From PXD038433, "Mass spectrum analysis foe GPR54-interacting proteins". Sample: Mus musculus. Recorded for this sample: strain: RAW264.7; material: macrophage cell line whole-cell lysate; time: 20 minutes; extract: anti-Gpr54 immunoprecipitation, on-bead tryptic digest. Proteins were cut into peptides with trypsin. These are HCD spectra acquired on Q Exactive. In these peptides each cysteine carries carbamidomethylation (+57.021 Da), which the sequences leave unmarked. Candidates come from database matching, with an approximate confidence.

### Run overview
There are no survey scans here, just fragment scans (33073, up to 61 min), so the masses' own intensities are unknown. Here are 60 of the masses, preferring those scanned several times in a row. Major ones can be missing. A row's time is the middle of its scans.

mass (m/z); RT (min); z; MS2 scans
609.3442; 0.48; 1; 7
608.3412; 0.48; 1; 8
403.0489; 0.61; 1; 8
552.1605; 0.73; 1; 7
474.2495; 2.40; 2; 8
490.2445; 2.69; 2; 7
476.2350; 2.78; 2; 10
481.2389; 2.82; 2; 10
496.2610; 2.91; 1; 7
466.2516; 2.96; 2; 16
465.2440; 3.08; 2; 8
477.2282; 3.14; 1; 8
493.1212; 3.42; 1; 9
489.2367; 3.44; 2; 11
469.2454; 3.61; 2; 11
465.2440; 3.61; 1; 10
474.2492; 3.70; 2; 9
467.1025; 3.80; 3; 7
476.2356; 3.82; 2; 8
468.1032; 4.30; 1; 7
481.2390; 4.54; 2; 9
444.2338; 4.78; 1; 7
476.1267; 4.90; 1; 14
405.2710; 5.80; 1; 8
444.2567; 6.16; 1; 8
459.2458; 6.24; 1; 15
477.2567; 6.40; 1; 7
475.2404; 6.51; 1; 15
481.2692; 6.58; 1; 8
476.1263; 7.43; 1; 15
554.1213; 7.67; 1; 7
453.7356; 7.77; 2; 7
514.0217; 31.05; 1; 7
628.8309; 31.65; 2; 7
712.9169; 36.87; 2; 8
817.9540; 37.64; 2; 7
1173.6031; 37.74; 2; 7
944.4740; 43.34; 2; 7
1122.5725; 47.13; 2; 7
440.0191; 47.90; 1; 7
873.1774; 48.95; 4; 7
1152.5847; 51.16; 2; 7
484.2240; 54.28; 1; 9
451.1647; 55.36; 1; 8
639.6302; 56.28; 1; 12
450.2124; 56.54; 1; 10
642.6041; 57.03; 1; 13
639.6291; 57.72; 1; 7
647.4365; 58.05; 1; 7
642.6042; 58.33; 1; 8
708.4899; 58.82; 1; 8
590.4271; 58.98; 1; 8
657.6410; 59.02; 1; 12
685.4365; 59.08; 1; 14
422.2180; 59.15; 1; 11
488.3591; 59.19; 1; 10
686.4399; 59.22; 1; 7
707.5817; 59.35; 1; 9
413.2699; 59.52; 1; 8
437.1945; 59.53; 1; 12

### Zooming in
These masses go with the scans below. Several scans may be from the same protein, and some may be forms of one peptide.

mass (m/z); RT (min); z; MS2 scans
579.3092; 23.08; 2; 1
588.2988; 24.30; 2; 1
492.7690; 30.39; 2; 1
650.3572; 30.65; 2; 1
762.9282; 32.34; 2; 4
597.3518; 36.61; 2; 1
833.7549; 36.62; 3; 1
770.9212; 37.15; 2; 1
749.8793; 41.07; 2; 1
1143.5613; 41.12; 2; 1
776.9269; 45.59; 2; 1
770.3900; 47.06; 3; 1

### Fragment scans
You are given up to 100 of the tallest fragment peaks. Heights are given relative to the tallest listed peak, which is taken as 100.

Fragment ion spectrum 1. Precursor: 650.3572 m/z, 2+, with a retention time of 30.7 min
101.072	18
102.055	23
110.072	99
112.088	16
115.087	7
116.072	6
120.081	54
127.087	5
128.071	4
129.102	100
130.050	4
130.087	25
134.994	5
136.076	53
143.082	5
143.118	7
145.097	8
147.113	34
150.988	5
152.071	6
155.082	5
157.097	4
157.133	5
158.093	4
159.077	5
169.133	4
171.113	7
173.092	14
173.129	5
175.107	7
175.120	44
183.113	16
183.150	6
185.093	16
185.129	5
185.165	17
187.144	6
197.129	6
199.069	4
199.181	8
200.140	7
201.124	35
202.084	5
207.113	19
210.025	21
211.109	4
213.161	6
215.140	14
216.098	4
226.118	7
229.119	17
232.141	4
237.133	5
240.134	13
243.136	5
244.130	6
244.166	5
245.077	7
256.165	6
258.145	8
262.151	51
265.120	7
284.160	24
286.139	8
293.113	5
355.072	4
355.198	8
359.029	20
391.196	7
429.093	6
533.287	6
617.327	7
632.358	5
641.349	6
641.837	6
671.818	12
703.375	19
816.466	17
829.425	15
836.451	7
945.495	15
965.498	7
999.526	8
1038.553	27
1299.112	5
Assignments: y1 +R at 175.120 | y2 +S at 262.151 | y3 +E at 391.196 | y8 at 945.495 | b2 +(+42.01)-AA at 185.093 | b3 +V at 284.160 | b4 +A at 355.198 | b10 at 1038.553 | y1-NH3 at 158.093 | y7-NH3 at 829.425 | y9-NH3 at 999.526 | a2 at 157.097 | a3 at 256.165 | parent-H2O++ at 641.349 | parent-NH3++ at 641.837 | immonium E at 102.055 | immonium R-NH3 at 112.088
Possible peptides:
  (+42.01)-AAVAVAVREESR (80%)

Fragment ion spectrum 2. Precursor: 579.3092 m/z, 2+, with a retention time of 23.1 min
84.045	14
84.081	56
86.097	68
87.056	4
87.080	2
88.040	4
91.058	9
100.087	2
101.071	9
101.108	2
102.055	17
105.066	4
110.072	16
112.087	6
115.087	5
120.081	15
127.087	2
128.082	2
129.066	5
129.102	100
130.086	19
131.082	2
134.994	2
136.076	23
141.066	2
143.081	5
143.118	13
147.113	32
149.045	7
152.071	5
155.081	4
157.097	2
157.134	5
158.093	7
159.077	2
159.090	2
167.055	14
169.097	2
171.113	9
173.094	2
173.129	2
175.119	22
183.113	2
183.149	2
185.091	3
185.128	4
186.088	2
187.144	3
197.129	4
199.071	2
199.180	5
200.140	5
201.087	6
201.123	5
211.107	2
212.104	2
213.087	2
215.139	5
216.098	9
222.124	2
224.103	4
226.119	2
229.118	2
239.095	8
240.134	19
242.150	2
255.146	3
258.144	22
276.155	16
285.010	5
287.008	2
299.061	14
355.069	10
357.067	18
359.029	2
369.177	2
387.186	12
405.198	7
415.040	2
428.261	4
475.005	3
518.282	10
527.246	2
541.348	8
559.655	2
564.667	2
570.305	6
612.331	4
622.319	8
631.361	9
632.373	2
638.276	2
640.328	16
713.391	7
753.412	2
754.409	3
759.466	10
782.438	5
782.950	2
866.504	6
Assignments: y1 +K at 147.113 | y2 +E at 276.155 | y3 +E at 405.198 | y4 +I at 518.282 | y5 +L at 631.361 | y6 +K at 759.466 | b2 +(-17.03)-QS at 199.071 | b5 +AEK at 527.246 | b6 +L at 640.328 | b7 +I at 753.412 | y1-H2O at 129.102 | y1-NH3 at 130.086 | y2-H2O at 258.144 | y3-H2O at 387.186 | b6-H2O at 622.319 | a1 at 84.045 | a6 at 612.331 | parent-H2O++ at 570.305 | immonium K-NH3 at 84.081 | immonium L/I at 86.097 | immonium Q at 101.071 | immonium K at 101.108 | immonium E at 102.055
Possible peptides:
  (-17.03)-QSAEKLIEEK (99%)

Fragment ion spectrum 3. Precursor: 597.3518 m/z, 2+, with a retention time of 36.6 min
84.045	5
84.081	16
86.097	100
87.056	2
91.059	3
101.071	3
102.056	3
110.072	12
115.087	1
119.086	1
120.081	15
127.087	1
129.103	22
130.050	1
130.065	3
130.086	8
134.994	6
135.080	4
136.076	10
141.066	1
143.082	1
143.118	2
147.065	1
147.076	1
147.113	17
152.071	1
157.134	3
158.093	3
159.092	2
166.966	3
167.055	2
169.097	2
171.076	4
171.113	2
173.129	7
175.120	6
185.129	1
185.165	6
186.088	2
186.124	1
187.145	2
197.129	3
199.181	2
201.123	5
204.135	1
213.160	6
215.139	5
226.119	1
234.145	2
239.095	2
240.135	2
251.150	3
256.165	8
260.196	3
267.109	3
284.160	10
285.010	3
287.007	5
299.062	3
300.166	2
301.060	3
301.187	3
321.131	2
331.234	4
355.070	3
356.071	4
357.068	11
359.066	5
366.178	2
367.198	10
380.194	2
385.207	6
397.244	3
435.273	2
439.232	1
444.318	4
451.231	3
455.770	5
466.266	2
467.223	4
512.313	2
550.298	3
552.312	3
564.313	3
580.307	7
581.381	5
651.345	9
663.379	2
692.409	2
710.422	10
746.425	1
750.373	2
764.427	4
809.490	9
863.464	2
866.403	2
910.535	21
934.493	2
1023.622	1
Assignments: y1 +K at 147.113 | y2 +I at 260.196 | y3 +A at 331.234 | y4 +L at 444.318 | y5 +H at 581.381 | y6 +E at 710.422 | y7 +V at 809.490 | y8 +T at 910.535 | y8++ at 455.770 | y9 +I at 1023.622 | y9++ at 512.313 | b2 +(+27.99)-AA at 171.076 | b3 +I at 284.160 | b4 +T at 385.207 | b7 +VEH at 750.373 | b8 +L at 863.464 | b9 +A at 934.493 | y1-H2O at 129.103 | y1-NH3 at 130.086 | y6-H2O at 692.409 | b4-H2O at 367.198 | b5-H2O at 466.266 | a2 at 143.082 | a3 at 256.165 | int(AI-CO) at 157.134 | int(TV-CO) at 173.129 | int(AI) at 185.129 | int(IT-CO) at 187.145 | int(IT-H2O) at 197.129 | int(TV) at 201.123 | int(IT) at 215.139 | int(HL) at 251.150 | int(EH) at 267.109 | int(VEH) at 366.178 | int(EHL) at 380.194 | int(HLAI) at 435.273 | int(EHLA) at 451.231 | int(TVEH) at 467.223 | immonium E-H2O at 84.045 | immonium K-NH3 at 84.081 | immonium L/I at 86.097 | immonium E at 102.056 | immonium H at 110.072
Possible peptides:
  (+27.99)-AAITVEHLAIK (85%)

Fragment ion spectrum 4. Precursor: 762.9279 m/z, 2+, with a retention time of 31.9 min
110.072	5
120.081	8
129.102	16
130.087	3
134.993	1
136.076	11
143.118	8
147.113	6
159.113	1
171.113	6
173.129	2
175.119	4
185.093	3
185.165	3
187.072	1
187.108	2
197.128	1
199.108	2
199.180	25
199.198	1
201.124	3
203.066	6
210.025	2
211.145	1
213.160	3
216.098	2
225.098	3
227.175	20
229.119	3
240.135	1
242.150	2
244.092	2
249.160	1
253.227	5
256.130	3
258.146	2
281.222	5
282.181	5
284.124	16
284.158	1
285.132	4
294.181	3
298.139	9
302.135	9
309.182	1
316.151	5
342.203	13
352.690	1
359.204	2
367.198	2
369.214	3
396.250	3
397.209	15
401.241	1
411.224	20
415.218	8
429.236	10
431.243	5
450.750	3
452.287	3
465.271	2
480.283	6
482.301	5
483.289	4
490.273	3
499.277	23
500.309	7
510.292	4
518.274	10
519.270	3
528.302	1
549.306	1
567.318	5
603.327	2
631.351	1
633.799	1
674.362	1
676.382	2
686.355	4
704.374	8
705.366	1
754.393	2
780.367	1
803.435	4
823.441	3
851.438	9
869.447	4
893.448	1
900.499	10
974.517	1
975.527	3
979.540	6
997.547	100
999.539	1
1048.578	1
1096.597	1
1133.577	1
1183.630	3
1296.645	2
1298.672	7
Assignments: y1 +K at 147.113 | y2 +F at 294.181 | y3 +H at 431.243 | y4 +S at 518.274 | y5 +I at 631.351 | y7 +TA at 803.435 | y8 +P at 900.499 | y8++ at 450.750 | y9 +P at 997.547 | y9++ at 499.277 | y10 +V at 1096.597 | y11 +S at 1183.630 | y12 +D at 1298.672 | b2 +LL at 227.175 | b3 +D at 342.203 | b4 +S at 429.236 | b5 +V at 528.302 | b8 +PPT at 823.441 | y1-H2O at 129.102 | y1-NH3 at 130.087 | y9-H2O at 979.540 | y9-H2O++ at 490.273 | b4-H2O at 411.224 | b5-H2O at 510.292 | a2 at 199.180 | a4 at 401.241 | a5 at 500.309 | int(SV-CO) at 159.113 | int(PT-CO) at 171.113 | int(IS-CO) at 173.129 | int(SV) at 187.108 | int(VP) at 197.128 | int(PT) at 199.108 | int(IS) at 201.124 | int(DS) at 203.066 | int(SH) at 225.098 | int(LD) at 229.119 | int(DSV-H2O) at 284.124 | int(SVP) at 284.158 | int(HF) at 285.132 | int(LDS-H2O) at 298.139 | int(DSV) at 302.135 | int(LDS) at 316.151 | int(PPTA) at 367.198 | int(LDSV) at 415.218 | int(PPTAI) at 480.283 | immonium H at 110.072 | immonium F at 120.081
Possible peptides:
  LLDSVPPTAISHFK (99%)

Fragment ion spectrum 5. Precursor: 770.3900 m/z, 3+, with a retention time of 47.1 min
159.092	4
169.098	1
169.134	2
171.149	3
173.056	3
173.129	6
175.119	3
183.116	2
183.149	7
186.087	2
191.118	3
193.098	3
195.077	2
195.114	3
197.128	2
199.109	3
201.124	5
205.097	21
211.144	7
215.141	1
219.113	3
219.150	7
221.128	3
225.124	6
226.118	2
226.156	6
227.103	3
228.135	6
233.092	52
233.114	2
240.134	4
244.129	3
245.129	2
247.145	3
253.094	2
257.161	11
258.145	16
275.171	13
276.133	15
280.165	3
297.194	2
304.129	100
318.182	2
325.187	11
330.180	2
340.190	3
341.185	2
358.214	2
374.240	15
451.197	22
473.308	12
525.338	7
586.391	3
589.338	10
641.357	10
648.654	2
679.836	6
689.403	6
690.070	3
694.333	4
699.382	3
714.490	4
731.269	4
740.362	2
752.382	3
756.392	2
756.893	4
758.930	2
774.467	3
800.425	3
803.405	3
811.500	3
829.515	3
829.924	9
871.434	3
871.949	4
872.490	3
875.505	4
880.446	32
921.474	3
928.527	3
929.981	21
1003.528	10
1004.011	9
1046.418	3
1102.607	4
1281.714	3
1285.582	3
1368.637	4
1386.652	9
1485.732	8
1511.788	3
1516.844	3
Assignments: y2 +QK at 275.171 | y3 +V at 374.240 | y4 +V at 473.308 | y5 +I at 586.391 | y6 +K at 714.490 | y7 +D at 829.515 | y11 at 1281.714 | y11++ at 641.357 | y13++ +DD at 756.392 | y14++ +F at 829.924 | y15++ +T at 880.446 | y16++ +V at 929.981 | b2 +(+27.99)-GF at 233.092 | b3 +A at 304.129 | b4 +F at 451.197 | y2-H2O at 257.161 | y2-NH3 at 258.145 | y7-H2O at 811.500 | y15-H2O++ at 871.434 | y16-NH3++ at 921.474 | a2 at 205.097 | a3 at 276.133 | int(VT-CO) at 173.129 | int(FA-CO) at 191.118 | int(VT) at 201.124 | int(FA) at 219.113 | int(FV-CO) at 219.150 | int(VQ) at 228.135 | int(DK) at 244.129 | int(FV) at 247.145 | int(DH) at 253.094 | int(AFV) at 318.182 | y13++ isotope at 756.893
Possible peptides:
  (+27.99)-GFAFVTFDDHDTVDKIVVQK (90%)

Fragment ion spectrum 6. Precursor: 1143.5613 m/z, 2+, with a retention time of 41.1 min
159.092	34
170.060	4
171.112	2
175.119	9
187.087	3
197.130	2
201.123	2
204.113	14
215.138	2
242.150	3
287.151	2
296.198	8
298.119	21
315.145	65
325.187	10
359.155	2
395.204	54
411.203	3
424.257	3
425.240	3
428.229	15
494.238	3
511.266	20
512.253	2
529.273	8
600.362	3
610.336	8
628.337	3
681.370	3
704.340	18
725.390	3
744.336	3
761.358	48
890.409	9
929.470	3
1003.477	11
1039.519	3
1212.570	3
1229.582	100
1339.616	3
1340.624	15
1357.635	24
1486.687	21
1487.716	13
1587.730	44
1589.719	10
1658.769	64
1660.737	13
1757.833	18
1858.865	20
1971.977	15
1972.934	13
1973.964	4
Assignments: y1 +R at 175.119 | y3 +GY at 395.204 | y6 +PPD at 704.340 | y7 +G at 761.358 | y8 +E at 890.409 | y9 +L at 1003.477 | y11 +PE at 1229.582 | y12 +Q at 1357.635 | y13 +E at 1486.687 | y14 +T at 1587.730 | y15 +A at 1658.769 | y16 +V at 1757.833 | y17 +T at 1858.865 | y18 +L at 1971.977 | b2 +WQ at 315.145 | b3 +L at 428.229 | b4 +T at 529.273 | b5 +V at 628.337 | b8 +ATE at 929.470 | y7-NH3 at 744.336 | y11-NH3 at 1212.570 | y12-H2O at 1339.616 | y12-NH3 at 1340.624 | b2-NH3 at 298.119 | b3-NH3 at 411.203 | b4-H2O at 511.266 | b4-NH3 at 512.253 | b5-H2O at 610.336 | b6-H2O at 681.370 | b9-H2O at 1039.519 | a2 at 287.151 | int(VA) at 171.112 | int(LT-H2O) at 197.130 | int(TV) at 201.123 | int(LT) at 215.138 | int(QL) at 242.150 | int(TEQ) at 359.155 | immonium W at 159.092
Possible peptides:
  WQLTVATEQPELEGPPDGYR (99%)

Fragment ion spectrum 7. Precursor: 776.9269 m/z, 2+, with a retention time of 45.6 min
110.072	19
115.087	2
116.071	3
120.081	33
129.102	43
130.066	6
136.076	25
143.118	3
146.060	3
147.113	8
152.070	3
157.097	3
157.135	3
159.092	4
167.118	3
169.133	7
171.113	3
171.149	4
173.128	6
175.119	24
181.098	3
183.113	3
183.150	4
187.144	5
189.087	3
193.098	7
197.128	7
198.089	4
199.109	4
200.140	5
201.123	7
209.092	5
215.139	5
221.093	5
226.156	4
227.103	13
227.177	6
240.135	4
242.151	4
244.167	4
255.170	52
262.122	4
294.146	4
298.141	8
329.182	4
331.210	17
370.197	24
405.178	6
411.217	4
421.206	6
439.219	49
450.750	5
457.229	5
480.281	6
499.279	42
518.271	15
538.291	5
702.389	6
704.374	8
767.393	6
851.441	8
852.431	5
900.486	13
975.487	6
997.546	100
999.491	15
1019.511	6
Relative to scan 4, the neutral mass is about 28.00 Da heavier. Recurring here: that scan's y1, y4, y8, y8++, y9 and y9++. Moved by the same mass: scan 4's b2 to 255.170, b3 to 370.197, b4 to 457.229, b8 to 851.441.
Assignments: y1 +K at 147.113 | y4 +SHF at 518.271 | y6 +AI at 702.389 | y8 +PT at 900.486 | y8++ at 450.750 | y9 +P at 997.546 | y9++ at 499.279 | b2 +(+27.99)-LL at 255.170 | b3 +D at 370.197 | b4 +S at 457.229 | b8 at 851.441 | y1-H2O at 129.102 | b4-H2O at 439.219 | b5-H2O at 538.291 | a2 at 227.177 | int(VP-CO) at 169.133 | int(PT-CO) at 171.113 | int(IS-CO) at 173.128 | int(PT-H2O) at 181.098 | int(IS-H2O) at 183.113 | int(VP) at 197.128 | int(PT) at 199.109 | int(IS) at 201.123 | int(PPTAI) at 480.281 | immonium H at 110.072 | immonium F at 120.081
Possible peptides:
  (+27.99)-LLDSVPPTAISHFK (90%)

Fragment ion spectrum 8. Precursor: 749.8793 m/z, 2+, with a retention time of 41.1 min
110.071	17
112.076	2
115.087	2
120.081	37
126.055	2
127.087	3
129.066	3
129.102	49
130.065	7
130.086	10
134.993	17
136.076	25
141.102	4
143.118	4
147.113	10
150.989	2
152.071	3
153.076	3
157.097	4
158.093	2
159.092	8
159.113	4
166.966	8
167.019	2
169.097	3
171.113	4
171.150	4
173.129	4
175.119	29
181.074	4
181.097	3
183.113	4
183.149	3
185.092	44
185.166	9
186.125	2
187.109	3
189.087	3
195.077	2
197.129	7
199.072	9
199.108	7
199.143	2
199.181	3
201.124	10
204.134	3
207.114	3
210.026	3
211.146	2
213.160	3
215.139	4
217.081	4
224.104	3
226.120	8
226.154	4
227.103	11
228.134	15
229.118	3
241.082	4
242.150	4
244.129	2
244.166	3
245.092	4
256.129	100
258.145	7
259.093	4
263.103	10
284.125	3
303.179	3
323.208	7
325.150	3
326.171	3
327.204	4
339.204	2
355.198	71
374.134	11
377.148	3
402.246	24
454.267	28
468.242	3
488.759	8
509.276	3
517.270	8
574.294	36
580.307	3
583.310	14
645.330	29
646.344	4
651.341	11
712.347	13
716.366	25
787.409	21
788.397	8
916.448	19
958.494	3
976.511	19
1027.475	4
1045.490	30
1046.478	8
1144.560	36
Assignments: y1 +R at 175.119 | y2 +Q at 303.179 | y3 +V at 402.246 | y4 +D at 517.270 | y5 +G at 574.294 | y6 +A at 645.330 | y7 +A at 716.366 | y8 +A at 787.409 | y9 +E at 916.448 | y10 +E at 1045.490 | y11 +V at 1144.560 | b2 +(+42.01)-AA at 185.092 | b3 +A at 256.129 | b4 +V at 355.198 | b5 +V at 454.267 | b6 +E at 583.310 | b7 +E at 712.347 | y1-NH3 at 158.093 | y10-H2O at 1027.475 | a2 at 157.097 | a3 at 228.134 | a4 at 327.204 | int(AG) at 129.066 | int(AV-CO) at 143.118 | int(AV) at 171.113 | int(VV-CO) at 171.150 | int(VV) at 199.143 | int(VE-CO) at 201.124 | int(VE) at 229.118 | int(EE-H2O) at 241.082 | int(AAV) at 242.150 | int(EE) at 259.093
Possible peptides:
  (+42.01)-AAAVVEEAAAGDVQR (99%)

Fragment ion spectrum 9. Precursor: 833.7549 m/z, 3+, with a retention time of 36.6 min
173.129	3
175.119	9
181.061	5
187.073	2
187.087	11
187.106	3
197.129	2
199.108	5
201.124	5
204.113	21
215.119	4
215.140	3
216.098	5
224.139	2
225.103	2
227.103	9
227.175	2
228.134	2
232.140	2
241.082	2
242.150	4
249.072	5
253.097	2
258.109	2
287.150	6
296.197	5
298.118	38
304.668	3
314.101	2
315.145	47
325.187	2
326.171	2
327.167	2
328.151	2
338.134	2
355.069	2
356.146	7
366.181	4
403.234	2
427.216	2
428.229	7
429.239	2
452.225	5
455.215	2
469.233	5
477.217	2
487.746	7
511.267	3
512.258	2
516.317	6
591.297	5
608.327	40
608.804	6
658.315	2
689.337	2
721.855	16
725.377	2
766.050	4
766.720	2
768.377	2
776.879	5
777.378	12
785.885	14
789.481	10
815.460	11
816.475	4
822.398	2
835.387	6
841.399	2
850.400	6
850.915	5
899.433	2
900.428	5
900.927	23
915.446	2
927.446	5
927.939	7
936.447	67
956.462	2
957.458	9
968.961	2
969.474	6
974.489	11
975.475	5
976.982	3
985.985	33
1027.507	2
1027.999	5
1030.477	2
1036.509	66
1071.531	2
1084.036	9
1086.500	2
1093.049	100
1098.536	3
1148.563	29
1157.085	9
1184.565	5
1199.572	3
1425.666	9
Compared with scan 6, this peptide measures about 213.13 Da heavier. The peaks in common include that scan's b2, b3 and y1. Moved by the same mass: scan 6's y3 to 608.327 (y5 here), y7 to 974.489 (y9 here).
Assignments: y1 +R at 175.119 | y2 +G at 232.140 | y5 +GYR at 608.327 | y5++ at 304.668 | y9 at 974.489 | y9++ at 487.746 | y11++ +LE at 608.804 | y13++ +PE at 721.855 | y14++ +Q at 785.885 | y15++ +E at 850.400 | y16++ +T at 900.927 | y17++ +A at 936.447 | y18++ +V at 985.985 | y19++ +T at 1036.509 | y20++ +L at 1093.049 | y21++ +Q at 1157.085 | b2 +WQ at 315.145 | b3 +L at 428.229 | y5-NH3 at 591.297 | y8-NH3 at 900.428 | y9-H2O at 956.462 | y9-NH3 at 957.458 | y10-NH3 at 1086.500 | y11-NH3 at 1199.572 | y13-NH3 at 1425.666 | y14-H2O++ at 776.879 | y14-NH3++ at 777.378 | y15-H2O++ at 841.399 | y17-H2O++ at 927.446 | y17-NH3++ at 927.939 | y18-H2O++ at 976.982 | y19-H2O++ at 1027.507 | y19-NH3++ at 1027.999 | y20-H2O++ at 1084.036 | y21-NH3++ at 1148.563 | b2-NH3 at 298.118 | b4-H2O at 511.267 | a2 at 287.150 | int(TV-CO) at 173.129 | int(EG) at 187.073 | int(LT-H2O) at 197.129 | int(PE-CO) at 199.108 | int(TV) at 201.124 | int(LT) at 215.140 | int(PE) at 227.103 | int(QL) at 242.150 | int(EQ) at 258.109 | int(PELE) at 469.233
Possible peptides:
  WQLTVATEQPELEGPPDGYRGR (99%)

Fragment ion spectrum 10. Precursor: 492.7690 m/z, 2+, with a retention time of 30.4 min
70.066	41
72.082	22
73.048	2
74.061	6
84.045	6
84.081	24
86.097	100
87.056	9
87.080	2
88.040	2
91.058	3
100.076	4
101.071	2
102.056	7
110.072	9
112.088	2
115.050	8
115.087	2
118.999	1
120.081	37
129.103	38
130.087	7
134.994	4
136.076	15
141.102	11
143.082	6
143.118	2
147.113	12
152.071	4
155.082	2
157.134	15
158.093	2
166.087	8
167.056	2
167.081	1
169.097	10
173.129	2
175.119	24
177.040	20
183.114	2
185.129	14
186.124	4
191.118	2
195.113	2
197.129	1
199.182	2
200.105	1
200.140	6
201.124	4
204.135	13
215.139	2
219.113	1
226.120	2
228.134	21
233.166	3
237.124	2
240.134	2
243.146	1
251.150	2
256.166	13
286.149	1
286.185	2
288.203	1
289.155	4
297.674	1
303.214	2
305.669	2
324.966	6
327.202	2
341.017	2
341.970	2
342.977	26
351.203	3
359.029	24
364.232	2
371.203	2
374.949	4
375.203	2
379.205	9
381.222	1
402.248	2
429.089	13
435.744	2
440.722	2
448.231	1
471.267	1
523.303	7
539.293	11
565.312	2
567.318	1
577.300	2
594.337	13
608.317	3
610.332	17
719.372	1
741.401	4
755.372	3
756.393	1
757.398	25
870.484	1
Assignments: y1 +K at 147.113 | y2 +G at 204.135 | y4 +RY at 523.303 | y5 +S at 610.332 | y5++ at 305.669 | y6 +F at 757.398 | y6++ at 379.205 | y7 +L at 870.484 | y7++ at 435.744 | b2 +NL at 228.134 | b3 +F at 375.203 | y1-H2O at 129.103 | y1-NH3 at 130.087 | y2-H2O at 186.124 | a1 at 87.056 | a2 at 200.140 | immonium K-NH3 at 84.081 | immonium L/I at 86.097 | immonium R-NH3 at 112.088 | immonium F at 120.081 | immonium Y at 136.076
Possible peptides:
  NLFSRYGK (99%)

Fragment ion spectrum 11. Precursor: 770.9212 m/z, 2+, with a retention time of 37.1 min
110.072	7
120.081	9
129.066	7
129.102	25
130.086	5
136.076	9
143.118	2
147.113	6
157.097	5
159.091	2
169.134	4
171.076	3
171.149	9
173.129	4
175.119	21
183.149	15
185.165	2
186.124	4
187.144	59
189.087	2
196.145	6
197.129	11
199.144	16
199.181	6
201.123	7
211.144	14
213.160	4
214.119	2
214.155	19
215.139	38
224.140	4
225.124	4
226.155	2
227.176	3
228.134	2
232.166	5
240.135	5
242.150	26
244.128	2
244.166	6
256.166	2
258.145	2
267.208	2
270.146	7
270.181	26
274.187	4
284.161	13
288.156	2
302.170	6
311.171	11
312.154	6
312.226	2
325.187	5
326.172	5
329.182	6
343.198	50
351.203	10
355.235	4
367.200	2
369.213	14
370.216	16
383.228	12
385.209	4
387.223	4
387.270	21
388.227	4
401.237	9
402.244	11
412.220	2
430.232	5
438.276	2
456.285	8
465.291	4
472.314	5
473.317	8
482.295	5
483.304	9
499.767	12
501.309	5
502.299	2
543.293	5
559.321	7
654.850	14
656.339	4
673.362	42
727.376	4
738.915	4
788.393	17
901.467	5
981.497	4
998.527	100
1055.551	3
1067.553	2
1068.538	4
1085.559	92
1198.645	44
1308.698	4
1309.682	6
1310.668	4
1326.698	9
Assignments: y1 +R at 175.119 | y2 +V at 274.187 | y3 +L at 387.270 | y4 +D at 502.299 | y5 +G at 559.321 | y6 +N at 673.362 | y7 +D at 788.393 | y8 +L at 901.467 | y9 +P at 998.527 | y9++ at 499.767 | y10 +S at 1085.559 | y11 +I at 1198.645 | y12 +Q at 1326.698 | b2 +TL at 215.139 | b3 +Q at 343.198 | b4 +I at 456.285 | y6-NH3 at 656.339 | y9-NH3 at 981.497 | y10-H2O at 1067.553 | y10-NH3 at 1068.538 | y12-H2O at 1308.698 | y12-NH3 at 1309.682 | y12-H2O++ at 654.850 | b2-H2O at 197.129 | b3-H2O at 325.187 | b3-NH3 at 326.172 | b4-H2O at 438.276 | a2 at 187.144 | int(IS-CO) at 173.129 | int(PL-CO) at 183.149 | int(LV-CO) at 185.165 | int(IS) at 201.123 | int(PL) at 211.144 | int(LV) at 213.160 | int(LQ-CO) at 214.155 | int(LQ) at 242.150 | int(QIS-H2O) at 311.171 | int(QIS) at 329.182 | int(LQI) at 355.235 | int(GDLV) at 385.209
Possible peptides:
  TLQISPLDNGDLVR (99%)

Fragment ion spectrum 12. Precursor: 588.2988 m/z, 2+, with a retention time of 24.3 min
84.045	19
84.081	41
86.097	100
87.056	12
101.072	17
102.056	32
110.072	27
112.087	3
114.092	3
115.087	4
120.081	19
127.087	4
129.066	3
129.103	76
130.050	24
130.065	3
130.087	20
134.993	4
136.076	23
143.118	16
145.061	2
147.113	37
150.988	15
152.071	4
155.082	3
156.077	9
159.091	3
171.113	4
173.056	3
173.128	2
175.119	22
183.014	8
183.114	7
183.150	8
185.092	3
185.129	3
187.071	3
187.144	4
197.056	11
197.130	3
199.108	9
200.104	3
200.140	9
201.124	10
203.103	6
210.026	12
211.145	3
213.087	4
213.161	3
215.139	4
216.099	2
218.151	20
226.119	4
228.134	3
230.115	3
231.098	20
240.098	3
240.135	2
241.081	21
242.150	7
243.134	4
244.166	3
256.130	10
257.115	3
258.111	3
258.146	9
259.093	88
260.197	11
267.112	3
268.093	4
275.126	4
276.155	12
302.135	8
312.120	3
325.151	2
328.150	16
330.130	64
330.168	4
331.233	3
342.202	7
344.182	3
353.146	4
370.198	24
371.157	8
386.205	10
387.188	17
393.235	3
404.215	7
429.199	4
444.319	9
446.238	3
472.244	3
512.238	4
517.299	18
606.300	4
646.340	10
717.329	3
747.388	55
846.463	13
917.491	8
Assignments: y1 +K at 147.113 | y2 +E at 276.155 | y3 +Q at 404.215 | y4 +I at 517.299 | y5 +E at 646.340 | y6 +T at 747.388 | y7 +V at 846.463 | y8 +A at 917.491 | b1 +(+27.99)-T at 130.050 | b2 +E at 259.093 | b3 +A at 330.130 | b4 +V at 429.199 | y1-H2O at 129.103 | y1-NH3 at 130.087 | y2-H2O at 258.146 | y3-H2O at 386.205 | y3-NH3 at 387.188 | b2-H2O at 241.081 | b3-H2O at 312.120 | b5-H2O at 512.238 | a1 at 102.056 | a2 at 231.098 | a3 at 302.135 | int(AV-CO) at 143.118 | int(AV) at 171.113 | int(VT-CO) at 173.128 | int(VT-H2O) at 183.114 | int(VT) at 201.124 | int(EI-CO) at 215.139 | int(QE-CO) at 230.115 | int(QE-H2O) at 240.098 | int(IQ) at 242.150 | int(EI) at 243.134 | int(QE) at 258.111 | int(VTE) at 330.168 | int(TEI) at 344.182 | int(TEIQ) at 472.244 | immonium E-H2O at 84.045 | immonium K-NH3 at 84.081 | immonium L/I at 86.097 | immonium Q at 101.072
Possible peptides:
  (+27.99)-TEAVTEIQEK (90%)

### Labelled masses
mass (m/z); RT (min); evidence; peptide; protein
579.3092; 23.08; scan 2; (-17.03)-QSAEKLIEEK; Ddx21
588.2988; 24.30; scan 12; (+27.99)-TEAVTEIQEK; Ddx21
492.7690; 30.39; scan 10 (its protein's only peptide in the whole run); NLFSRYGK; Safb (rests on one peptide)
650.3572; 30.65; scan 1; (+42.01)-AAVAVAVREESR (uncertain); Eif2b4, if the peptide is right
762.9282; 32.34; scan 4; LLDSVPPTAISHFK; Ddx21
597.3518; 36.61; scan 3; (+27.99)-AAITVEHLAIK; Ddx21
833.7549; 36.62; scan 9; WQLTVATEQPELEGPPDGYRGR; Ddx21
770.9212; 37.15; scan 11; TLQISPLDNGDLVR; Ptpn6
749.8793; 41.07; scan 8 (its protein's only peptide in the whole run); (+42.01)-AAAVVEEAAAGDVQR; Nle1 (rests on one peptide)
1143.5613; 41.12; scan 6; WQLTVATEQPELEGPPDGYR; Ddx21
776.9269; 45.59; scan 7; (+27.99)-LLDSVPPTAISHFK; Ddx21
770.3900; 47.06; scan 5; (+27.99)-GFAFVTFDDHDTVDKIVVQK; Hnrnpa3

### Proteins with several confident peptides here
- Scans 2, 3, 4, 6, 7, 9 and 12: 6 peptides of Nucleolar RNA helicase 2 (Ddx21, Q9JIK5). These scans cover residues 479-489, 654-677, 759-768 and 775-796 of its 851 residues.